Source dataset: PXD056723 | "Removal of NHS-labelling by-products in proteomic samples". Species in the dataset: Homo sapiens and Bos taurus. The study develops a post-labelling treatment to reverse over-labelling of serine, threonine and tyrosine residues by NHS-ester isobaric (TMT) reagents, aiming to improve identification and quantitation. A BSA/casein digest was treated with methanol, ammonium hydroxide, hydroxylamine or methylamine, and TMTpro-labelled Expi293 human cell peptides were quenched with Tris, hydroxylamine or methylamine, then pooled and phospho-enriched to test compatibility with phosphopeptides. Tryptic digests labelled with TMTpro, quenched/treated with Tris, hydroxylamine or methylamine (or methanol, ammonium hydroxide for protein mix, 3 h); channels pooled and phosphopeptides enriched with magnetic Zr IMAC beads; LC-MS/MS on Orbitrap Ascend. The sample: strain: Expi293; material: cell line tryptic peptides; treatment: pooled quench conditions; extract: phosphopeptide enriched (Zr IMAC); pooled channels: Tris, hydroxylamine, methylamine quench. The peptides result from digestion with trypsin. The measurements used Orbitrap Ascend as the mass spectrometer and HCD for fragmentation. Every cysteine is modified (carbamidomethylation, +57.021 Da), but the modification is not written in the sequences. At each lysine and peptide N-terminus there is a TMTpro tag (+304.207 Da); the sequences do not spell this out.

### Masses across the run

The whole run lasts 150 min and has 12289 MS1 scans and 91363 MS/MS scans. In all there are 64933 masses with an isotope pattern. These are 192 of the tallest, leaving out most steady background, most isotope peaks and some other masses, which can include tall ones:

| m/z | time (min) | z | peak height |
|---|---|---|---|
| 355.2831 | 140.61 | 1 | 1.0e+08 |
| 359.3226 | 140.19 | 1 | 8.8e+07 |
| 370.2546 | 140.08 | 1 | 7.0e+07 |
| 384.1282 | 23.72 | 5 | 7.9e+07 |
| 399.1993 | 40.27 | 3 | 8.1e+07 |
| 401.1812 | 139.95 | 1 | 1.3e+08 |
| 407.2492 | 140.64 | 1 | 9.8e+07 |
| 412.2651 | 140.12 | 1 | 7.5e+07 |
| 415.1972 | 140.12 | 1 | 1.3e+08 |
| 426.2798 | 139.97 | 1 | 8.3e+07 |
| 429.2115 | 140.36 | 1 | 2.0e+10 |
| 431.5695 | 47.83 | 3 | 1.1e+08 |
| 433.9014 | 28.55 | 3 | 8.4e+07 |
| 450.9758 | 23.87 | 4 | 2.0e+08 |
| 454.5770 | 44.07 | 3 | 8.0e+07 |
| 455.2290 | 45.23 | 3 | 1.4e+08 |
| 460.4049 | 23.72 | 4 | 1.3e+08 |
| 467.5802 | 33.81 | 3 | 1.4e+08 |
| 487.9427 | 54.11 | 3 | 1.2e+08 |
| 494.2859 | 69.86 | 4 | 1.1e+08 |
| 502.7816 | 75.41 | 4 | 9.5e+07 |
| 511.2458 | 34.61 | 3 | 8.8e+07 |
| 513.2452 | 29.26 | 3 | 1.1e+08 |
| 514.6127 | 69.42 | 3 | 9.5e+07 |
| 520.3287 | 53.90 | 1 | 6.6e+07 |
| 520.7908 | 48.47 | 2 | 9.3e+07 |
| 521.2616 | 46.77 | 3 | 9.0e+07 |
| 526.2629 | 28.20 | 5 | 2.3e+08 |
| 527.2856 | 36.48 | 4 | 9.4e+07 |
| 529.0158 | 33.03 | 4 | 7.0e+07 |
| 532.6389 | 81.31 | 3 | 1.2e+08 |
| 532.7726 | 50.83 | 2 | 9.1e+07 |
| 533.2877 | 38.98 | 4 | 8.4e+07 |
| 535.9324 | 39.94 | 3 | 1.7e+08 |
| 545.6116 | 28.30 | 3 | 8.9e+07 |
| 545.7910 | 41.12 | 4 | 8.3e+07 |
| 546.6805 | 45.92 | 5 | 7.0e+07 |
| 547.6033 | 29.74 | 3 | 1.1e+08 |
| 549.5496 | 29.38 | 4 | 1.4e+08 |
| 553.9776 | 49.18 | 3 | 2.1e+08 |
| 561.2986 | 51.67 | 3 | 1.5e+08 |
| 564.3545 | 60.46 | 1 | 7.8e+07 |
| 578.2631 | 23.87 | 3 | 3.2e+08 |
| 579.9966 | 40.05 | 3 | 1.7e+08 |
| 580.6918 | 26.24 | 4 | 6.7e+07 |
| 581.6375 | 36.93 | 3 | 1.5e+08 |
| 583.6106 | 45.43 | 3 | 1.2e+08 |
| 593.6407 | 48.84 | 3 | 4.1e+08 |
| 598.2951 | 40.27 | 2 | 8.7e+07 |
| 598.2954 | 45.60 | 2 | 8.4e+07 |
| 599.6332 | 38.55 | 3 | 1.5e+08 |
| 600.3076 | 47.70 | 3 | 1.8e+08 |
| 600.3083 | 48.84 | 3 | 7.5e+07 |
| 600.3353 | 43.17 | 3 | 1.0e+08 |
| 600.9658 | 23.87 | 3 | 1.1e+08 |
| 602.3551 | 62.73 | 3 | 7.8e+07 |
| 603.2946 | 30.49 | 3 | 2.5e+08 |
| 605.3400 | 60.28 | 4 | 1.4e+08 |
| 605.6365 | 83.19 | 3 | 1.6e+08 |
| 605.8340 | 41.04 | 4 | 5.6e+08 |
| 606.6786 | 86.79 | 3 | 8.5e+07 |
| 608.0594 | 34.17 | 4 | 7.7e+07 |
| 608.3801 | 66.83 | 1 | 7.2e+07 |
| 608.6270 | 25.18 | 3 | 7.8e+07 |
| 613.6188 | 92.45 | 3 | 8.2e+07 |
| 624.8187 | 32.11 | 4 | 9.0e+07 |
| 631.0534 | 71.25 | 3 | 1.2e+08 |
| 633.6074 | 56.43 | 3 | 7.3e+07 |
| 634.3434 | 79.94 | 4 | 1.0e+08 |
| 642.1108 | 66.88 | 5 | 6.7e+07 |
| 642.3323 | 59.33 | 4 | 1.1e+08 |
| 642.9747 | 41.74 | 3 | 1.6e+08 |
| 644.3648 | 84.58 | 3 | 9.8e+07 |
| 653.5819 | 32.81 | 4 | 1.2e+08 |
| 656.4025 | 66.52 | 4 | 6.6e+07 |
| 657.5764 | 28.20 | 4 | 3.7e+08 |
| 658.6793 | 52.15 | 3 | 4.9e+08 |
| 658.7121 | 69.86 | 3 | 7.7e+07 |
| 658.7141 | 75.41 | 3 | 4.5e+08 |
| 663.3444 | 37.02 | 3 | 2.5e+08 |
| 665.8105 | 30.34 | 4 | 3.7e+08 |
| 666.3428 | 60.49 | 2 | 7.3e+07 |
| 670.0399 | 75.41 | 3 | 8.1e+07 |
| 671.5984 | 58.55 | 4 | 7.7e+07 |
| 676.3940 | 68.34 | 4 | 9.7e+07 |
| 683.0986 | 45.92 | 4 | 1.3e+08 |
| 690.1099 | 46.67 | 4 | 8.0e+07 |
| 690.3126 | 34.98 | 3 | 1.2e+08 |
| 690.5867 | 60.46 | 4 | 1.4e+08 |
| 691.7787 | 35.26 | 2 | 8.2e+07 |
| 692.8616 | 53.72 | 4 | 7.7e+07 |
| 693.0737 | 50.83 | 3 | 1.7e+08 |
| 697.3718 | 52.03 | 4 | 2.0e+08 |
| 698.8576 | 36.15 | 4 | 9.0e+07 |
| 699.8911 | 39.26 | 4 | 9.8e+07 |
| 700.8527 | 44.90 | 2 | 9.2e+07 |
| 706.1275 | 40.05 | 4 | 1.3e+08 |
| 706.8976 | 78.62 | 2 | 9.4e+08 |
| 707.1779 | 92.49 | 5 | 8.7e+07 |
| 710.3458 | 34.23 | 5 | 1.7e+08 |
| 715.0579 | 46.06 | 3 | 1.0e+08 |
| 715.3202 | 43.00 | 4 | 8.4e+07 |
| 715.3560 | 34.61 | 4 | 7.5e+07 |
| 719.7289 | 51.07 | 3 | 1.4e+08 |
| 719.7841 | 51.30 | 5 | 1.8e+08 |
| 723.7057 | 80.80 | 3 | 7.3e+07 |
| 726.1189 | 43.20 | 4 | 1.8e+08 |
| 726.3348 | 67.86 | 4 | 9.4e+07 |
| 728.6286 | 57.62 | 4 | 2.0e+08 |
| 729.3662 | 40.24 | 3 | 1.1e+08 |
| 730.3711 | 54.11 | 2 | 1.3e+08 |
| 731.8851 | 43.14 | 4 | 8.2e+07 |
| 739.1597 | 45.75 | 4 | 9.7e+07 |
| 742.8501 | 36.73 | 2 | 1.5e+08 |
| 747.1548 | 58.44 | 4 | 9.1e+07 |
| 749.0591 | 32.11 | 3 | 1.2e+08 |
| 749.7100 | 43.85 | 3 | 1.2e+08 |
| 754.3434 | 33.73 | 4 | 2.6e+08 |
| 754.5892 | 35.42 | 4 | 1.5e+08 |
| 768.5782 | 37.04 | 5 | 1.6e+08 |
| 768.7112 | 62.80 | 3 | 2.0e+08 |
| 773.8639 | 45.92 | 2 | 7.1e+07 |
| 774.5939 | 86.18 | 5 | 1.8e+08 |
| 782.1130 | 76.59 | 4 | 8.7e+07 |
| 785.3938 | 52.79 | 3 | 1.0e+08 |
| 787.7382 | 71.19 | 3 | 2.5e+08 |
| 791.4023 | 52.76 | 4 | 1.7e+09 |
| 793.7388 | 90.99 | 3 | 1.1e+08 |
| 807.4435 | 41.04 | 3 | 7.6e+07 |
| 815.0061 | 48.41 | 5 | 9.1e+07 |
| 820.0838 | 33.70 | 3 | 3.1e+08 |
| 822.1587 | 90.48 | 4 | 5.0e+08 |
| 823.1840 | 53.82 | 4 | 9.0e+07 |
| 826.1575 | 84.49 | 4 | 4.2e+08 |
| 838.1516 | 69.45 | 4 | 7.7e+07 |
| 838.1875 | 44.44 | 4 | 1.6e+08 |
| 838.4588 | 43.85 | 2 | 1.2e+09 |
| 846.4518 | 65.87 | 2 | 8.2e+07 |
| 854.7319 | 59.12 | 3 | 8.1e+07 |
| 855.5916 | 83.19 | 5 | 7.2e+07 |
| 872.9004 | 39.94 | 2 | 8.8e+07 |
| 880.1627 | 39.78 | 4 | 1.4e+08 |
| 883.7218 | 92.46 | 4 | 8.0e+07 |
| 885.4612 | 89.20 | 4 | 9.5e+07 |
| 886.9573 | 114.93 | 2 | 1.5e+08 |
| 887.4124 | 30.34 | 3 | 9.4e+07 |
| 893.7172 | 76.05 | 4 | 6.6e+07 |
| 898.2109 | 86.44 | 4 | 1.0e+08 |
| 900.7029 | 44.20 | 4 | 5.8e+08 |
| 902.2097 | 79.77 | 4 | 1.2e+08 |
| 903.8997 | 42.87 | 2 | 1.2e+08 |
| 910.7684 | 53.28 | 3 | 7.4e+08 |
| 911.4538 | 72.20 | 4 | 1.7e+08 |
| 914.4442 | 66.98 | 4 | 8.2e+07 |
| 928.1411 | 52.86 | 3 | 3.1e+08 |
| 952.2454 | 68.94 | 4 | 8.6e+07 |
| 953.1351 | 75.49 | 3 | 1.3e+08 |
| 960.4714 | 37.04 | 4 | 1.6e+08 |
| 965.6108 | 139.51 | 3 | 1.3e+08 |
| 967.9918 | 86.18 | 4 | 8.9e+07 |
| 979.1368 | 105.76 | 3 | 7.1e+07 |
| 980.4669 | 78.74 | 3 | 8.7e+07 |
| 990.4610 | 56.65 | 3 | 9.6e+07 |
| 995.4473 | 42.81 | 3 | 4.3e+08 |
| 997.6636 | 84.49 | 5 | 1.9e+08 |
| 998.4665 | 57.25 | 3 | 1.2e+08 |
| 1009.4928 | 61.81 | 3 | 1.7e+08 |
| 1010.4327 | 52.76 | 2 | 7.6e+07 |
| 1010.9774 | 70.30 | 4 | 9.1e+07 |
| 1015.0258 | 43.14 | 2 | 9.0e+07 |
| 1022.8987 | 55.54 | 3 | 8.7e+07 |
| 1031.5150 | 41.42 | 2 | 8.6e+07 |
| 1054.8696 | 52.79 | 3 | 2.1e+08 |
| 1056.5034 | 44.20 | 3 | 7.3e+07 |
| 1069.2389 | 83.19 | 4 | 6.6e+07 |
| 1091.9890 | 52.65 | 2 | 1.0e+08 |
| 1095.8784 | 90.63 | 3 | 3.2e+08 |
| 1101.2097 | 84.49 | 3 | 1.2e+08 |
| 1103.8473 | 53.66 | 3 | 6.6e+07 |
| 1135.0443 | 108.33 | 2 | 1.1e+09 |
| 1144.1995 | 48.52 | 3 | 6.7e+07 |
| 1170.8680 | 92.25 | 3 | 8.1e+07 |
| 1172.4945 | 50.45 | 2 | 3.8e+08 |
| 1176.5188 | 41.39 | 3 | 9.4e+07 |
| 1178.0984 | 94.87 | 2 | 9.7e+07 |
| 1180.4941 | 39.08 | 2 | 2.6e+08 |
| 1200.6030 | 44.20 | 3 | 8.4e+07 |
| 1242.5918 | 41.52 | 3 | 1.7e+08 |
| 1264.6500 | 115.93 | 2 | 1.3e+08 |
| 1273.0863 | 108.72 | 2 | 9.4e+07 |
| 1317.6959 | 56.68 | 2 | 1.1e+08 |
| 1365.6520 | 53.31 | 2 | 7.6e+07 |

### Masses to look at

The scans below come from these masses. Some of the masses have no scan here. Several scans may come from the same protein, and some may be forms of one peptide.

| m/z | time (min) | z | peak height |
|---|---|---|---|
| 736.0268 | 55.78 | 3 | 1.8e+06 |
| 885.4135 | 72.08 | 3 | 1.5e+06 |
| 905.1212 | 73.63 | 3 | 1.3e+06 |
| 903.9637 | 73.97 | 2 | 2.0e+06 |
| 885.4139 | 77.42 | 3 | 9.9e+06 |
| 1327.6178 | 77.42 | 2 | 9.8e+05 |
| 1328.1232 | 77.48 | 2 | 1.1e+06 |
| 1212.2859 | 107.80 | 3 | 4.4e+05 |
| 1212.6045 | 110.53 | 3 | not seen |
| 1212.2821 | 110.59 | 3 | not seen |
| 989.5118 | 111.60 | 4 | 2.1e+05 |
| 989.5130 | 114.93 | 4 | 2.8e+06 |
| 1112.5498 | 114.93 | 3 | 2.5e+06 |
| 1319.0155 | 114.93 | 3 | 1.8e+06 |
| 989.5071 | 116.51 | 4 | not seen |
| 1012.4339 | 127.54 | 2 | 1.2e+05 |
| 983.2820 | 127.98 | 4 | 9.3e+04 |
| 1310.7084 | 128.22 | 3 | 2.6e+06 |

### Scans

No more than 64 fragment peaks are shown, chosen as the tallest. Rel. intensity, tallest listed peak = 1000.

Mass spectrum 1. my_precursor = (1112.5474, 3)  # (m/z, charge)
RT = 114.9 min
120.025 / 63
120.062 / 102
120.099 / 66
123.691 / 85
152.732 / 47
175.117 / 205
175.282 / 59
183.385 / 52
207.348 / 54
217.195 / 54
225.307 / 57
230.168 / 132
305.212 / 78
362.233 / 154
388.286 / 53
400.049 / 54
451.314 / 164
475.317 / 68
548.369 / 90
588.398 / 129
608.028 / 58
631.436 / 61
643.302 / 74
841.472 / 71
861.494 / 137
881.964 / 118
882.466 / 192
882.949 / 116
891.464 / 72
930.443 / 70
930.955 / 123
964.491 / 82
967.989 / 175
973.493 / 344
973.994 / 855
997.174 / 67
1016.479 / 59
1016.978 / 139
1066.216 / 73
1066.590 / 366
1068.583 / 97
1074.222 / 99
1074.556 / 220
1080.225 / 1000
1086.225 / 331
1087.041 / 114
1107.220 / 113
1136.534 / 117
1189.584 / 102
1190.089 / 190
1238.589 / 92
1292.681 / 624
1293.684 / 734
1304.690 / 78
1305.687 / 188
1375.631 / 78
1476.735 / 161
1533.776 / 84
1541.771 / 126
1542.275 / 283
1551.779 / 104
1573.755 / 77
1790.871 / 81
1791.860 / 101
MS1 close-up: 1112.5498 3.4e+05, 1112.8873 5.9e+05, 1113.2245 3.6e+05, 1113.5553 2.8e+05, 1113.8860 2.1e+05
Match: GLLASDLNTDGDMRVT[Phospho]PEPGAGPTQGLLR
How sure: 90%
Protein: Transcriptional repressor p66-alpha (GATAD2A, Q86YP4)
Annotation:
175.117	y1
305.212	whole tag
362.233	b1
475.317	b2
588.398	b3
861.494	b6
973.493	b16-98^2
1016.479	y19^2
1016.978	y19^2 isotope
1066.590	y11
1292.681	y13
1293.684	y13 isotope
1304.690	b10
1375.631	b24^2
1476.735	b12

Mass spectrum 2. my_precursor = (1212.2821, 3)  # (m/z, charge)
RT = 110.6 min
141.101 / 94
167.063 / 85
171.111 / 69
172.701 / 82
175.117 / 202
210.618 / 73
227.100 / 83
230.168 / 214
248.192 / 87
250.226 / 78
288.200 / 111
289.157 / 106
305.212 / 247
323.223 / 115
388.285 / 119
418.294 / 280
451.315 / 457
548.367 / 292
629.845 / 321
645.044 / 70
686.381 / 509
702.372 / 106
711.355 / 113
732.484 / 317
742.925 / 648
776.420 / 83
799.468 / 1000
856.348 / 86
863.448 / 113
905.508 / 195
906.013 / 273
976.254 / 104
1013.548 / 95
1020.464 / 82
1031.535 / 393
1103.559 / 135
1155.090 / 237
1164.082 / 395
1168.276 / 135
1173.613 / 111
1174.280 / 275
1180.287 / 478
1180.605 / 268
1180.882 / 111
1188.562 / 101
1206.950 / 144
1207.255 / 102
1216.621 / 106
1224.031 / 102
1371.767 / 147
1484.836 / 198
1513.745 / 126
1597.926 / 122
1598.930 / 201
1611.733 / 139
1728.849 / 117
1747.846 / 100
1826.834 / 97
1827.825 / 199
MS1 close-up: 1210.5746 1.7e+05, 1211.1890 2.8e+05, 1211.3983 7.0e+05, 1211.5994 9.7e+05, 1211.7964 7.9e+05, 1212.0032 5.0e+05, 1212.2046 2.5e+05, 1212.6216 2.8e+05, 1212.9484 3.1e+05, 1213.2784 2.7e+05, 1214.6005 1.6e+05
Match: SFGDKDLILPNGGTPAGTSS[Phospho]PASSSSLLNR
How sure: 70%
Competing matches: SFGDKDLILPNGGTPAGTS[Phospho]SPASSSSLLNR (10%); SFGDKDLILPNGGTPAGT[Phospho]SSPASSSSLLNR (5%)
The site of the modification is ambiguous.
Protein: Sorting nexin-30 (SNX30, Q5VWJ9)
Annotation, taking the likeliest candidate:
175.117	y1
289.157	y2
305.212	whole tag
629.845	b6^2
686.381	b7^2
711.355	b4
742.925	b8^2
776.420	y7
799.468	b9^2
863.448	y8
1031.535	y10
1371.767	b7
1484.836	b8
1513.745	y16-98
1597.926	b9
1598.930	b9 isotope
1611.733	y16
1728.849	y19-98
1826.834	y19
1827.825	y19 isotope

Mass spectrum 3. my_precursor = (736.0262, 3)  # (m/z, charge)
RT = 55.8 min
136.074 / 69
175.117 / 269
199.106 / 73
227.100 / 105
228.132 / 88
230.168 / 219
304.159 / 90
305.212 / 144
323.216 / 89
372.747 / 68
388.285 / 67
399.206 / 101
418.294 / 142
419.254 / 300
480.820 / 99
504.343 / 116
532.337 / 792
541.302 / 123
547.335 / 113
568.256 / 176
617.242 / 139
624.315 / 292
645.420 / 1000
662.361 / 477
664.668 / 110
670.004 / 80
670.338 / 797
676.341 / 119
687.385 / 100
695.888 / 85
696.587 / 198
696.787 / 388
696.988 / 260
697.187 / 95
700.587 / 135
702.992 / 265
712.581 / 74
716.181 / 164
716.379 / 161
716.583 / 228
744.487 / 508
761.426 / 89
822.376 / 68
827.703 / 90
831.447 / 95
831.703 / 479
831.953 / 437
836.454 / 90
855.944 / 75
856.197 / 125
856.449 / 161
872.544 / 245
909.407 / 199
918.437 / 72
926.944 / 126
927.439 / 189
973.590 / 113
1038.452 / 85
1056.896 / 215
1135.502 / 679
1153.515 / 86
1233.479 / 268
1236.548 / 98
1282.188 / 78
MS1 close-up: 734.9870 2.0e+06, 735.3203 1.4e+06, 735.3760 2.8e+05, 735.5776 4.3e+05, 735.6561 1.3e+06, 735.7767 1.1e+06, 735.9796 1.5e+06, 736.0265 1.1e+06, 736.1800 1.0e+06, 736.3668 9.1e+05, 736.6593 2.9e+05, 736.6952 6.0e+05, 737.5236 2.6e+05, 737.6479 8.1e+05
Match: NILVQTPESES[Phospho]PQSHR
How sure: 95%
Protein: E3 ubiquitin-protein ligase TRIM9 (TRIM9, Q9C026)
Annotation:
175.117	y1
199.106	internal-TP
227.100	internal-PE
228.132	internal-VQ
305.212	whole tag
399.206	y3
419.254	b1
504.343	a2
532.337	b2
568.256	y10-98^2
617.242	y10^2
624.315	y5
645.420	b3
744.487	b4
822.376	y7-98
872.544	b5
909.407	y8-98
973.590	b6
1038.452	y9-98
1135.502	y10-98
1233.479	y10
1236.548	y11-98

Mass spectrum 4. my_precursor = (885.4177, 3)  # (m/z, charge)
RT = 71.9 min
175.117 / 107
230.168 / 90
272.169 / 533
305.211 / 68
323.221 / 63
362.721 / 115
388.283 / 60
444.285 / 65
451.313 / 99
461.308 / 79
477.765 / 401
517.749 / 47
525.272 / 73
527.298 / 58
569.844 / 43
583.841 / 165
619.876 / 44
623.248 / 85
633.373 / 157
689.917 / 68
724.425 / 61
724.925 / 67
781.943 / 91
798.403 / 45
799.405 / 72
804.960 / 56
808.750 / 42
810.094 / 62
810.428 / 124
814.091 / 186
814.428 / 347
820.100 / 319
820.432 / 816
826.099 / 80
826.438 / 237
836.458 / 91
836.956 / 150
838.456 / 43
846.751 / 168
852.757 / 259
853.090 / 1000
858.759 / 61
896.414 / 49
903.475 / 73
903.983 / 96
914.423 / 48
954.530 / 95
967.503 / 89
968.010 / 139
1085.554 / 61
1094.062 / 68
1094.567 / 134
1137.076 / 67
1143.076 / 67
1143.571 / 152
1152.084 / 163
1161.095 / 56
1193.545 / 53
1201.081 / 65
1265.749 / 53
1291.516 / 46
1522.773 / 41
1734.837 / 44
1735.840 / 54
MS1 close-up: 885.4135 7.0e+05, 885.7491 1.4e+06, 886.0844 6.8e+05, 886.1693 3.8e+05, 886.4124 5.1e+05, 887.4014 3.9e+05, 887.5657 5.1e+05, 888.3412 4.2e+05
Match: RPPSPDVIVLS[Phospho]DNEQPSS[Phospho]PR
How sure: 95%
Protein: Transcriptional repressor p66-alpha (GATAD2A, Q86YP4)
Annotation:
175.117	y1
272.169	y2
305.211	whole tag
362.721	b4-18^2
461.308	b1
477.765	b6^2
525.272	y5-98
527.298	b7^2
583.841	b8^2
623.248	y5
633.373	b9^2
689.917	b10^2
724.425	b11-98^2
724.925	b11-98^2 isotope
781.943	b12-98^2
852.757	p-98^3
896.414	y8-98
903.475	b14-98^2
903.983	b14-98^2 isotope
954.530	b6
967.503	b15-98^2
968.010	b15-98^2 isotope
1265.749	b9
1291.516	y11-98

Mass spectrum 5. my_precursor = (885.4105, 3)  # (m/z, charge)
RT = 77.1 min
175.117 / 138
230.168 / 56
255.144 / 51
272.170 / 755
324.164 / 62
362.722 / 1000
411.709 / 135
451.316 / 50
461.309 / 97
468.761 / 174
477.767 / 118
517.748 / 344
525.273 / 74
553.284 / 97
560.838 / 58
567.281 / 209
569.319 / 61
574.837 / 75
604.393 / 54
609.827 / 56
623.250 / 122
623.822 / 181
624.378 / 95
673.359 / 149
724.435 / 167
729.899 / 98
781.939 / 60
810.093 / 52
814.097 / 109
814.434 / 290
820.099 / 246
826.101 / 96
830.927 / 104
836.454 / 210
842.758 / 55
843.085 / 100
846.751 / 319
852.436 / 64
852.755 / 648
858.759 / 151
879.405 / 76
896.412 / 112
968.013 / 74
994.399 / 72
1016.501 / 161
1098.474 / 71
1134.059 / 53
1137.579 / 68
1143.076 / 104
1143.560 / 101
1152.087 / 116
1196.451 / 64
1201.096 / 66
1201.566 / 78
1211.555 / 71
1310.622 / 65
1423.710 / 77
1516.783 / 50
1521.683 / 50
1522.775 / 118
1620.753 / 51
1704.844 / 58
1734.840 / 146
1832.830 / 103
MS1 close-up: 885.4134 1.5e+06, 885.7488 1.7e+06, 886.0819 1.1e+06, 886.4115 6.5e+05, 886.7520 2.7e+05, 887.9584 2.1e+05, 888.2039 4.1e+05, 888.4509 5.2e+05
The same precursor as scan 4, but 5 min later. A modification may sit on another residue here, which would move the fragments between the two sites. Recurring here: that scan's b1, y1, y2 and y5.
Match: RPPS[Phospho]PDVIVLSDNEQPSS[Phospho]PR
How sure: 95%
Protein: Transcriptional repressor p66-alpha (GATAD2A, Q86YP4)
Annotation:
175.117	y1
255.144	y2-17
272.170	y2
362.722	b4-98^2
411.709	b4^2
461.309	b1
468.761	b6-98^2
517.748	b6^2
525.273	y5-98
567.281	b7^2
574.837	b8-98^2
623.250	y5
623.822	b8^2
673.359	b9^2
724.435	b4-98
729.899	b10^2
781.939	b12-98^2
830.927	b12^2
852.755	p-98^3
879.405	p-18^3
896.412	y8-98
994.399	y8
1016.501	b15^2
1098.474	y10-98
1196.451	y10
1211.555	y11-98
1310.622	y12-98
1423.710	y13-98
1521.683	y13
1522.775	y14-98
1620.753	y14
1734.840	y16-98
1832.830	y16

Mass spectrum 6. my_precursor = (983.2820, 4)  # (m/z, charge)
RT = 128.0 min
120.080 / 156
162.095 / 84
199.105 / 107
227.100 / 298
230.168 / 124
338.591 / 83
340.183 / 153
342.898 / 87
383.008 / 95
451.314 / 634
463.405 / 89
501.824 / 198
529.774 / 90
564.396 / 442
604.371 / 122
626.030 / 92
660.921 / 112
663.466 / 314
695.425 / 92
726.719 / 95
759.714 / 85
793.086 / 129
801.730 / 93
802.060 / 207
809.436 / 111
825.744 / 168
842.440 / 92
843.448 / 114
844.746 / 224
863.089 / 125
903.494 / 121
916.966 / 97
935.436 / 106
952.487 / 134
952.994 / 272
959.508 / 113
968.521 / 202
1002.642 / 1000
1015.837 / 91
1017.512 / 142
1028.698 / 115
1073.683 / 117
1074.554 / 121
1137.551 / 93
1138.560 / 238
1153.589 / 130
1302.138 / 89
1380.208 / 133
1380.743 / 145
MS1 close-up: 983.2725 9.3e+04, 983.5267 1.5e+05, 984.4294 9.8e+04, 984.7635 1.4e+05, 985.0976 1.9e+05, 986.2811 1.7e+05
Match: IKEEVLS[Phospho]ESEAENQQAGAAALAPEIVIK
How sure: 80%
Competing matches: IKEEVLSES[Phospho]EAENQQAGAAALAPEIVIK (10%)
The site of the modification is ambiguous.
Protein: Anaphase-promoting complex subunit 4 (ANAPC4, Q9UJX5)
Annotation, taking the likeliest candidate:
199.105	internal-PE-28
227.100	internal-PE
340.183	internal-PEI
451.314	y1
501.824	y6^2
564.396	y2
604.371	b5^2
660.921	b6^2
663.466	y3
695.425	b7-98^2
843.448	b9-18^2
903.494	b11-98^2
916.966	b10^2
952.487	b11^2
952.994	b11^2 isotope
1002.642	y6
1073.683	y7
1380.208	b21-98^2

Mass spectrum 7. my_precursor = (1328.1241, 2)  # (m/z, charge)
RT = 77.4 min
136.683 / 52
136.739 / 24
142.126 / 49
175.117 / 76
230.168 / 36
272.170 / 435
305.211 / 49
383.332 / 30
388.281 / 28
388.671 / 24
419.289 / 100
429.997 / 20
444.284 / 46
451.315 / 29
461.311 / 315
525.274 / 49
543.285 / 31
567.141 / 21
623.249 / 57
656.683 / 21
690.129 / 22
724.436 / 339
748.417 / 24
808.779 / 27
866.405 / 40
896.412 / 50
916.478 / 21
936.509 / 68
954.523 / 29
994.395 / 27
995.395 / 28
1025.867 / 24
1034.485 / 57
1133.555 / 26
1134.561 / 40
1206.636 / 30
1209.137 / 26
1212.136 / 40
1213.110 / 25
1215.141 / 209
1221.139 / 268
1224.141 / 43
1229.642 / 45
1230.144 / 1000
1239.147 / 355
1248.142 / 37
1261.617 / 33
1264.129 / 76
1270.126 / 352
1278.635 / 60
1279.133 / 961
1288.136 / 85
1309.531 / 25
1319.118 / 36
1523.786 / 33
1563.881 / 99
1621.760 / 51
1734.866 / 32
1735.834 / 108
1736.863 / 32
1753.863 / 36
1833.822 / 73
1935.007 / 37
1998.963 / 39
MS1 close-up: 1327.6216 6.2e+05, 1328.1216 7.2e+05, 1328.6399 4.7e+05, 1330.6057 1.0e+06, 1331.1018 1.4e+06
Match: RPPS[Phospho]PDVIVLSDNEQPSS[Phospho]PR as its M+1 isotope
How sure: 85%
Protein: Transcriptional repressor p66-alpha (GATAD2A, Q86YP4)
Annotation:
175.117	y1
272.170	y2
305.211	whole tag
461.311	b1
525.274	y5-98
623.249	y5
724.436	b4-98
896.412	y8-98
936.509	b6-98
994.395	y8
995.395	y8 isotope
1034.485	b6
1133.555	b7
1134.561	b7 isotope
1278.635	p-98^2
1279.133	p-98^2 isotope
1309.531	y11
1319.118	p-17^2
1734.866	y16-98

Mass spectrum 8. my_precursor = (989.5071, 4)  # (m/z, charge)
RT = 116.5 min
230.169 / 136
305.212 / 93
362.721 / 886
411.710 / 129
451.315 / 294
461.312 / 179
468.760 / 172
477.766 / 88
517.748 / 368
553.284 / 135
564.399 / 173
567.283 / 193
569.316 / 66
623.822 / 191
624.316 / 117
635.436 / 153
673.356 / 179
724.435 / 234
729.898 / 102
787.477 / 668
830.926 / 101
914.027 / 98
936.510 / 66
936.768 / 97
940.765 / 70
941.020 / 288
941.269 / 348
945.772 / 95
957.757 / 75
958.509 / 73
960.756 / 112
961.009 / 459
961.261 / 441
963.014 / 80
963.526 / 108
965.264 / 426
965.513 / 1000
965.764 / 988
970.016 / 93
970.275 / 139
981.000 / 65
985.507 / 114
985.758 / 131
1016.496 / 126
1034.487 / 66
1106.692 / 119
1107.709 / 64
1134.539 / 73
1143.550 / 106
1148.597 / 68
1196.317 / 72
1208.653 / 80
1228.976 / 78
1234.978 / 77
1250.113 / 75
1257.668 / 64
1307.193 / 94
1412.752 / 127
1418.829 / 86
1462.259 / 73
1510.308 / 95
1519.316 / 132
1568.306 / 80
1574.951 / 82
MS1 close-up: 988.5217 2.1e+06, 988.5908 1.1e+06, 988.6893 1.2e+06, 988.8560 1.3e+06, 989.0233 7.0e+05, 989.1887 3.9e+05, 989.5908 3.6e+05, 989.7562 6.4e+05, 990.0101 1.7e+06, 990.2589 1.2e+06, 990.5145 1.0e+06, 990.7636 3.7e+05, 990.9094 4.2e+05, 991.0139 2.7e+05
Against scan 5, this peptide measures about 1300.79 Da heavier. Recurring here: scan 5's b4^2, b6^2, b7^2, b8^2, b9^2, b10^2, b12^2 and b15^2.
Match: RPPS[Phospho]PDVIVLSDNEQPSS[Phospho]PRVNGLTTVALK
How sure: 70%
Competing matches: RPPS[Phospho]PDVIVLSDNEQPS[Phospho]SPRVNGLTTVALK (15%)
The site of the modification is ambiguous.
Protein: Transcriptional repressor p66-alpha (GATAD2A, Q86YP4)
Annotation, taking the likeliest candidate:
305.212	whole tag
362.721	b4-98^2
411.710	b4^2
451.315	y1
461.312	b1
468.760	b6-98^2
517.748	b6^2
564.399	y2
567.283	b7^2
623.822	b8^2
635.436	y3
673.356	b9^2
724.435	b4-98
729.898	b10^2
830.926	b12^2
936.510	b6-98
1016.496	b15^2
1034.487	b6
1106.692	y8

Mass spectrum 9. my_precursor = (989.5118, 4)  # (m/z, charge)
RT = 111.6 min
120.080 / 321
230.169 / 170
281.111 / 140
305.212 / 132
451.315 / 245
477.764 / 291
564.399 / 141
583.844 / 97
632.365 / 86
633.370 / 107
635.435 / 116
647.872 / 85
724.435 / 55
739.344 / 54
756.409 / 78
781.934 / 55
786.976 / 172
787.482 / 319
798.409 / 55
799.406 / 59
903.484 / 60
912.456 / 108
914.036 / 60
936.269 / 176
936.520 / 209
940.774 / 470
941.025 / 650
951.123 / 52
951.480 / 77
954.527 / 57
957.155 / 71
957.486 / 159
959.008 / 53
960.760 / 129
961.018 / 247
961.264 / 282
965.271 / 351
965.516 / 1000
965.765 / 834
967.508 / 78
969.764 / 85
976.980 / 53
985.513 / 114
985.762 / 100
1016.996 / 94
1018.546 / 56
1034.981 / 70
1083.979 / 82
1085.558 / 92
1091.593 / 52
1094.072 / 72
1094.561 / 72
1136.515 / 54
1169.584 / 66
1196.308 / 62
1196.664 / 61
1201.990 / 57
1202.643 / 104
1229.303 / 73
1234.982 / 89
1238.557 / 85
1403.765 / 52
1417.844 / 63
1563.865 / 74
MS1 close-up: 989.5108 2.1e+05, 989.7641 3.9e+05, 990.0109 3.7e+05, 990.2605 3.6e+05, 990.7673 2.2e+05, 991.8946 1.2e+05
Relative to scan 4, this peptide measures about 1300.79 Da heavier. Shared peaks include scan 4's b6, b6^2, b8^2 and b9^2.
Match: RPPSPDVIVLS[Phospho]DNEQPSS[Phospho]PRVNGLTTVALK
How sure: 80%
Competing matches: RPPSPDVIVLS[Phospho]DNEQPS[Phospho]SPRVNGLTTVALK (5%)
The site of the modification is ambiguous.
Protein: Transcriptional repressor p66-alpha (GATAD2A, Q86YP4)
Annotation, taking the likeliest candidate:
305.212	whole tag
451.315	y1
477.764	b6^2
564.399	y2
583.844	b8^2
633.370	b9^2
635.435	y3
724.435	b4-18
781.934	b12-98^2
786.976	y12^2
787.482	y12^2 isotope
903.484	b14-98^2
936.520	b6-18
954.527	b6
967.508	b15-98^2

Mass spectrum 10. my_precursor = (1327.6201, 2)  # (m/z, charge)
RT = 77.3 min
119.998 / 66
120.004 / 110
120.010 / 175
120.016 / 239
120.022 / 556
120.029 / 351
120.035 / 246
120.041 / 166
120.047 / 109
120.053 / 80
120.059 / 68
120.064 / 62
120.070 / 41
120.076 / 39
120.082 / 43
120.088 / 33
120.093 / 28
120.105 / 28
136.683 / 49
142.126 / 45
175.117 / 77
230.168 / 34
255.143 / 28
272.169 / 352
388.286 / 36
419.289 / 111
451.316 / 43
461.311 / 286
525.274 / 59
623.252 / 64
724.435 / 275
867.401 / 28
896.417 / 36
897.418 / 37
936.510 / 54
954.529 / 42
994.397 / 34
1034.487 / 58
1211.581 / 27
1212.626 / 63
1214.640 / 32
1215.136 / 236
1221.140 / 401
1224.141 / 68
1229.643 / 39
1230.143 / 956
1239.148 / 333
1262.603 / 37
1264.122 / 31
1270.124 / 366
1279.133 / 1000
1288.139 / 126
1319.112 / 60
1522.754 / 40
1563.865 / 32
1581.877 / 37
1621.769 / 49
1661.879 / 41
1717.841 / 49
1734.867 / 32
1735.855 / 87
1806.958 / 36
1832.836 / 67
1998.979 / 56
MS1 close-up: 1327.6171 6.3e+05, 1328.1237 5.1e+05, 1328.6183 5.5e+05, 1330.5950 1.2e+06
Same neutral mass as scan 4, in a different charge state, but 5 min later. A modification may sit on another residue here, which would move the fragments between the two sites. The peaks in common include that scan's b1, y1, y2 and y5.
Match: RPPS[Phospho]PDVIVLSDNEQPSS[Phospho]PR
How sure: 85%
Protein: Transcriptional repressor p66-alpha (GATAD2A, Q86YP4)
Annotation:
175.117	y1
255.143	y2-17
272.169	y2
461.311	b1
525.274	y5-98
623.252	y5
724.435	b4-98
896.417	y8-98
897.418	y8-98 isotope
936.510	b6-98
994.397	y8
1034.487	b6
1211.581	y11-98
1319.112	p-17^2
1522.754	y14-98
1734.867	y16-98
1832.836	y16

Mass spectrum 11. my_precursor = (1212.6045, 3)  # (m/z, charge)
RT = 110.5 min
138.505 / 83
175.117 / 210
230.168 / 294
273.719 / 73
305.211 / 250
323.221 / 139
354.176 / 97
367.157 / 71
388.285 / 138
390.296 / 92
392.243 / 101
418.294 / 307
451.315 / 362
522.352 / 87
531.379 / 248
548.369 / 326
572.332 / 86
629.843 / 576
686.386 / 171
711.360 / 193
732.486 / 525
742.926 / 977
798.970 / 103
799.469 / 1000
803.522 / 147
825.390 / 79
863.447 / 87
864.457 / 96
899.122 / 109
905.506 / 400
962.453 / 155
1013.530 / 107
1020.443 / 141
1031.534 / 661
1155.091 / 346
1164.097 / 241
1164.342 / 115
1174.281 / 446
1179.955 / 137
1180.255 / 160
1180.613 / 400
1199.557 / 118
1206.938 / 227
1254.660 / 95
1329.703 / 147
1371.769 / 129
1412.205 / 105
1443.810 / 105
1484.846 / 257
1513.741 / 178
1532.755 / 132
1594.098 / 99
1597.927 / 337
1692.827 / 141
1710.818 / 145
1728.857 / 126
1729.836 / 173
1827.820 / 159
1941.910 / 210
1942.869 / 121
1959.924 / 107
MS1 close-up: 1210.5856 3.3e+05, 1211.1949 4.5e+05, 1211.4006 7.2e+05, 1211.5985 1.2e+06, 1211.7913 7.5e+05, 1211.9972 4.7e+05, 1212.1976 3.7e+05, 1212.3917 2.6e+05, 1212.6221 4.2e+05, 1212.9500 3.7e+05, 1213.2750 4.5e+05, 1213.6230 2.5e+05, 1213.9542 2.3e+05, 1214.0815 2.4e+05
Match: SFGDKDLILPN[Deamidated]GGT[Phospho]PAGTSSPASSSSLLNR
How sure: 80%
Competing matches: SFGDKDLILPNGGTPAGTSS[Phospho]PASSSSLLNR as its M+1 isotope (10%)
Protein: Sorting nexin-30 (SNX30, Q5VWJ9)
Annotation, taking the likeliest candidate:
175.117	y1
305.211	whole tag
392.243	b1
572.332	b5^2
629.843	b6^2
686.386	b7^2
711.360	b4
742.926	b8^2
799.469	b9^2
863.447	y8
864.457	y8 isotope
905.506	b11^2
1013.530	y10-18
1031.534	y10
1179.955	p-98^3
1206.938	p-17^3
1371.769	b7
1484.846	b8
1513.741	y16-18
1597.927	b9

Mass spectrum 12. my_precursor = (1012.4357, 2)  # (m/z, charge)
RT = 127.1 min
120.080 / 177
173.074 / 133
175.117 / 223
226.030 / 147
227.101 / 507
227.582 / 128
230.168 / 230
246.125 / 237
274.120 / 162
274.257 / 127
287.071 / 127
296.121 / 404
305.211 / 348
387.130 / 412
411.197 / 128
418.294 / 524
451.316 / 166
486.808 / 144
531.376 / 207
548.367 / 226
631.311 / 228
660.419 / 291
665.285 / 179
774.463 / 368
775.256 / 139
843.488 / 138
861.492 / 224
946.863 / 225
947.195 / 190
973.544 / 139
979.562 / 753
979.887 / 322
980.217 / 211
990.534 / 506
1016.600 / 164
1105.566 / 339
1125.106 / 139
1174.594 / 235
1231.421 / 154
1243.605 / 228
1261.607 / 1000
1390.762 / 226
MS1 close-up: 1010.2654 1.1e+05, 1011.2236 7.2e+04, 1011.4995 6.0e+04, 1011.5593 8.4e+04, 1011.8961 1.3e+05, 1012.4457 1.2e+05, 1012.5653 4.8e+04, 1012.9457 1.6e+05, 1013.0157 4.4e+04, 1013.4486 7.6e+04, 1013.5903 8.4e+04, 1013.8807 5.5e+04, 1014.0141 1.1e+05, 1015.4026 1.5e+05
Match: ILENSEDS[Phospho]SPECLF
How sure: 50%
Competing matches: ILENSEDSS[Phospho]PECLF (45%)
The site of the modification is ambiguous.
Protein: Lymphoid-specific helicase (HELLS, Q9NRZ9)
Annotation, taking the likeliest candidate:
120.080	Imm-F
305.211	whole tag
387.130	internal-PEC
418.294	b1
531.376	b2
660.419	b3
665.285	y5
774.463	b4
843.488	b5-18
861.492	b5
990.534	b6
1105.566	b7
1174.594	b8-98
1261.607	b9-98

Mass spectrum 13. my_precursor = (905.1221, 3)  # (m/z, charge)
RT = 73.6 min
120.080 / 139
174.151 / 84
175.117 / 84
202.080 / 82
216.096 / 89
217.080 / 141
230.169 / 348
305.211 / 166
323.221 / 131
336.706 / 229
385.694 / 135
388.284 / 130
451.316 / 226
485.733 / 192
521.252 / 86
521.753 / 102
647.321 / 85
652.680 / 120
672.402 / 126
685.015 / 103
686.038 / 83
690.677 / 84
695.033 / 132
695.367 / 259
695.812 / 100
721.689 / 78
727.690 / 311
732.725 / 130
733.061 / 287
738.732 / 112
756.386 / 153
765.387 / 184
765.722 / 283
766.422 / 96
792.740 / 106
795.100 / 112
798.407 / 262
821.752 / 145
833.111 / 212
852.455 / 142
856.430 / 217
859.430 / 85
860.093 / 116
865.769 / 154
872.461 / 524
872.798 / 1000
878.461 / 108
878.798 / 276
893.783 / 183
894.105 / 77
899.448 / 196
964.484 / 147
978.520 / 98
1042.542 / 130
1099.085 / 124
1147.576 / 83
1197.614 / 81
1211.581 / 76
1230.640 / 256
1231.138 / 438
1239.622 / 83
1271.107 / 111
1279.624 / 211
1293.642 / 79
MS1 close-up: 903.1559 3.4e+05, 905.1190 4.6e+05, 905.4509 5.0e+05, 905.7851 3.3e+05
Match: QRT[Phospho]AEAFSDEKTQIVSNT
How sure: 90%
Protein: tRNA (guanine(37)-N(1))-methyltransferase (TRMT5, Q32P41)
Annotation:
120.080	Imm-F
216.096	y2-18
217.080	y2-17
305.211	whole tag
336.706	b3-98^2
385.694	b3^2
485.733	b5^2
521.252	b6^2
521.753	b6^2 isotope
672.402	b3-98
695.812	b9^2
899.448	p-17^3
1147.576	b14^2

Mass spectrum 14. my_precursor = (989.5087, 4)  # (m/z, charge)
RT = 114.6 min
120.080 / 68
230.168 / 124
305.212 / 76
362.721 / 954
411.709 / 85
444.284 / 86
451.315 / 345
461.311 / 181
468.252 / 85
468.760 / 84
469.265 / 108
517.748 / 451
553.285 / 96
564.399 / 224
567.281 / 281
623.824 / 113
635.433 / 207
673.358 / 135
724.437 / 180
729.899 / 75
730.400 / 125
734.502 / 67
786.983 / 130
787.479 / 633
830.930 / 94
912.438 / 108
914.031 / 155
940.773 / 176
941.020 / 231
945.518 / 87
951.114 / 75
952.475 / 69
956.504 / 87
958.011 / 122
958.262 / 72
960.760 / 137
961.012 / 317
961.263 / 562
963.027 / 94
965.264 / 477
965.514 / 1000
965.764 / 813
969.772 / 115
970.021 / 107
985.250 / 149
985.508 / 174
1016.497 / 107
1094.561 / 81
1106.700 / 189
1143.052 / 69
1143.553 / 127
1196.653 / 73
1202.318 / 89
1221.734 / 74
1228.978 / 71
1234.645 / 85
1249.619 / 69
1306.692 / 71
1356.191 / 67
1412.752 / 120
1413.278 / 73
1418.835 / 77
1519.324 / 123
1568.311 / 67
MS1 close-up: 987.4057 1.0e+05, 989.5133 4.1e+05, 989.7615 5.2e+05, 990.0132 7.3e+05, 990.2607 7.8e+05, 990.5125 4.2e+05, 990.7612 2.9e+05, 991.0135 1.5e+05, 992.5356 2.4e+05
Against scan 5, the neutral mass is about 1300.80 Da heavier. Shared peaks include that scan's b4^2, b6^2, b7^2, b8^2, b9^2, b10^2, b12^2 and b15^2.
Match: RPPS[Phospho]PDVIVLSDNEQPSS[Phospho]PRVNGLTTVALK
How sure: 95%
Protein: Transcriptional repressor p66-alpha (GATAD2A, Q86YP4)
Annotation:
305.212	whole tag
362.721	b4-98^2
411.709	b4^2
451.315	y1
461.311	b1
468.760	b6-98^2
517.748	b6^2
564.399	y2
567.281	b7^2
623.824	b8^2
635.433	y3
673.358	b9^2
724.437	b4-98
729.899	b10^2
730.400	b10^2 isotope
734.502	y4
786.983	y12^2
830.930	b12^2
912.438	b21^3
952.475	b14^2
985.250	p-17^4
985.508	p-17^4 isotope
1016.497	b15^2
1106.700	y8
1143.052	b18-98^2
1143.553	b18-98^2 isotope

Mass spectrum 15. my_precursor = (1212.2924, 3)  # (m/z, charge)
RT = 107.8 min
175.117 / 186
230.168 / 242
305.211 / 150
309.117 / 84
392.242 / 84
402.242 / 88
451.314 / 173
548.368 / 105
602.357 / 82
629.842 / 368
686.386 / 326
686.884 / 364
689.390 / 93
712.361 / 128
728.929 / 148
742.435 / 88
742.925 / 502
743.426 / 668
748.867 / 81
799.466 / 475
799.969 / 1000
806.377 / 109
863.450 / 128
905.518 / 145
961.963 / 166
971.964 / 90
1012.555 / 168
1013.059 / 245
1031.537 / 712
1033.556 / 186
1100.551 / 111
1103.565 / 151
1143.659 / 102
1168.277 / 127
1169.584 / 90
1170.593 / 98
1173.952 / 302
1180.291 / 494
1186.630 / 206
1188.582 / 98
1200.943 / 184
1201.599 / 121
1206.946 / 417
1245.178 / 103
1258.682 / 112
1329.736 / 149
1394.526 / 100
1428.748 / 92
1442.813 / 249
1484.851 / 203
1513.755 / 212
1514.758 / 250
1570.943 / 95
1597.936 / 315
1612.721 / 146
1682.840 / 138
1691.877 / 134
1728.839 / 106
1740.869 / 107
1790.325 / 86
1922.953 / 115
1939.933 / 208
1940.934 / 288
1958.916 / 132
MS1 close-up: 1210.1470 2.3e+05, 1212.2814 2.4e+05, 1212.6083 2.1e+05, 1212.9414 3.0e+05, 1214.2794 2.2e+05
Match: SFGDKDLILPNGGTPAGTSS[Phospho]PASSSSLLNR
How sure: 90%
Protein: Sorting nexin-30 (SNX30, Q5VWJ9)
Annotation:
175.117	y1
305.211	whole tag
392.242	b1
402.242	y3
602.357	y5
629.842	b6^2
686.386	b7^2
686.884	b7^2 isotope
689.390	y6
742.925	b8^2
743.426	b8^2 isotope
799.466	b9^2
806.377	y16^2
863.450	y8
1012.555	b14^2
1013.059	b14^2 isotope
1031.537	y10
1100.551	y11-98
1143.659	b5
1258.682	b6
1484.851	b8
1513.755	y16-98
1514.758	y16-98 isotope
1597.936	b9
1728.839	y19-98
1939.933	y21-98
1940.934	y21-98 isotope

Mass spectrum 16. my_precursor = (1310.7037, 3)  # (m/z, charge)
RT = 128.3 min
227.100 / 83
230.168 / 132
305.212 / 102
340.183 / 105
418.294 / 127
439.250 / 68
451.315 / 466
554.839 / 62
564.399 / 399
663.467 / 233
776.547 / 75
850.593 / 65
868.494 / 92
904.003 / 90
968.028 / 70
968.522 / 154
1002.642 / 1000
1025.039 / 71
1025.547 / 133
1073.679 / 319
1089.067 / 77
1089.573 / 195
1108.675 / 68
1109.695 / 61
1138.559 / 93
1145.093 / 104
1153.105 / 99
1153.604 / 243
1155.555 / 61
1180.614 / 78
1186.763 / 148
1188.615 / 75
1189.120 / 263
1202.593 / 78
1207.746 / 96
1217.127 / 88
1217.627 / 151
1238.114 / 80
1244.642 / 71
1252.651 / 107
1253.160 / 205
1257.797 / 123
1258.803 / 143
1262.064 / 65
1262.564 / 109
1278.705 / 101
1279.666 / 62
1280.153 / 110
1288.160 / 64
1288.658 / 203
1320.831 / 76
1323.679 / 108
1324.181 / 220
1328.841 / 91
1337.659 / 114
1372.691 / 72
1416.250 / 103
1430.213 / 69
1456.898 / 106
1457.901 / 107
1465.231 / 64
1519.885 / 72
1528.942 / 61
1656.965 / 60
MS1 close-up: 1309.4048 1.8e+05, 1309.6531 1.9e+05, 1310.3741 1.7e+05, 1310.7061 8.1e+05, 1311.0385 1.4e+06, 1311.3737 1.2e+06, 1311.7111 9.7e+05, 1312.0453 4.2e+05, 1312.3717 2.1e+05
Match: IKEEVLS[Phospho]ESEAENQQAGAAALAPEIVIK
How sure: 50%
Competing matches: IKEEVLSES[Phospho]EAENQQAGAAALAPEIVIK (50%)
The site of the modification is ambiguous.
Protein: Anaphase-promoting complex subunit 4 (ANAPC4, Q9UJX5)
Annotation, taking the likeliest candidate:
227.100	internal-PE
305.212	whole tag
340.183	internal-PEI
418.294	b1
439.250	internal-PEIV
451.315	y1
554.839	b4^2
564.399	y2
663.467	y3
776.547	y4
850.593	b2
968.028	b12-98^2
968.522	b12-98^2 isotope
1002.642	y6
1025.039	b13-98^2
1025.547	b13-98^2 isotope
1073.679	y7
1089.067	b14-98^2
1089.573	b14-98^2 isotope
1108.675	b4
1153.105	b15-98^2
1153.604	b15-98^2 isotope
1186.763	y8
1188.615	b16-98^2
1207.746	b5
1217.127	b17-98^2
1217.627	b17-98^2 isotope
1252.651	b18-98^2
1253.160	b18-98^2 isotope
1257.797	y9
1258.803	y9 isotope
1288.160	b19-98^2
1320.831	b6
1323.679	b20-98^2
1324.181	b20-98^2 isotope
1328.841	y10
1456.898	y12
1457.901	y12 isotope

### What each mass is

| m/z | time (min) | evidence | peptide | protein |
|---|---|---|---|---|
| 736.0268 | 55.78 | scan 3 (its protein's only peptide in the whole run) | NILVQTPESES[Phospho]PQSHR | TRIM9 (rests on one peptide) |
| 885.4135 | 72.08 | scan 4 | RPPSPDVIVLS[Phospho]DNEQPSS[Phospho]PR | GATAD2A |
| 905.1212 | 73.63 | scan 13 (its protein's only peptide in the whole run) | QRT[Phospho]AEAFSDEKTQIVSNT | TRMT5 (rests on one peptide) |
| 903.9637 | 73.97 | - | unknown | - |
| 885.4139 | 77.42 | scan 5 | RPPS[Phospho]PDVIVLSDNEQPSS[Phospho]PR | GATAD2A |
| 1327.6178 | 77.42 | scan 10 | RPPS[Phospho]PDVIVLSDNEQPSS[Phospho]PR | GATAD2A |
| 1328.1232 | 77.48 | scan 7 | RPPS[Phospho]PDVIVLSDNEQPSS[Phospho]PR as its M+1 isotope | GATAD2A |
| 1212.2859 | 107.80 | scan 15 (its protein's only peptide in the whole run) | SFGDKDLILPNGGTPAGTSS[Phospho]PASSSSLLNR | SNX30 (rests on one peptide) |
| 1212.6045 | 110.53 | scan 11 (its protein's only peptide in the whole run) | SFGDKDLILPN[Deamidated]GGT[Phospho]PAGTSSPASSSSLLNR (modification uncertain) | SNX30 (rests on one peptide) |
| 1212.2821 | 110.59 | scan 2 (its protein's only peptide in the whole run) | SFGDKDLILPNGGTPAGTSS[Phospho]PASSSSLLNR (site uncertain) | SNX30 (rests on one peptide) |
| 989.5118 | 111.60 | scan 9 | RPPSPDVIVLS[Phospho]DNEQPSS[Phospho]PRVNGLTTVALK (site uncertain) | GATAD2A |
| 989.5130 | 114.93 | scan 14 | RPPS[Phospho]PDVIVLSDNEQPSS[Phospho]PRVNGLTTVALK | GATAD2A |
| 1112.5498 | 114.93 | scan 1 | GLLASDLNTDGDMRVT[Phospho]PEPGAGPTQGLLR | GATAD2A |
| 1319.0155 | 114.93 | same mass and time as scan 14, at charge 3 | RPPS[Phospho]PDVIVLSDNEQPSS[Phospho]PRVNGLTTVALK | GATAD2A |
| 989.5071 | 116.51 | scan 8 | RPPS[Phospho]PDVIVLSDNEQPSS[Phospho]PRVNGLTTVALK (site uncertain) | GATAD2A |
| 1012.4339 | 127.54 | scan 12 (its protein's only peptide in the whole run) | ILENSEDS[Phospho]SPECLF (site uncertain) | HELLS (rests on one peptide) |
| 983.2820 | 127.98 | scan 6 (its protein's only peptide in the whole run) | IKEEVLS[Phospho]ESEAENQQAGAAALAPEIVIK (site uncertain) | ANAPC4 (rests on one peptide) |
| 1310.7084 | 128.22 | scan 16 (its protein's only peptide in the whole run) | IKEEVLS[Phospho]ESEAENQQAGAAALAPEIVIK (site uncertain) | ANAPC4 (rests on one peptide) |

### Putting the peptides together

- Scans 1, 4, 5, 7, 8, 9, 10 and 14: 3 peptides of Transcriptional repressor p66-alpha (GATAD2A, Q86YP4). These scans cover residues 34-62 and 97-126 of its 633 residues.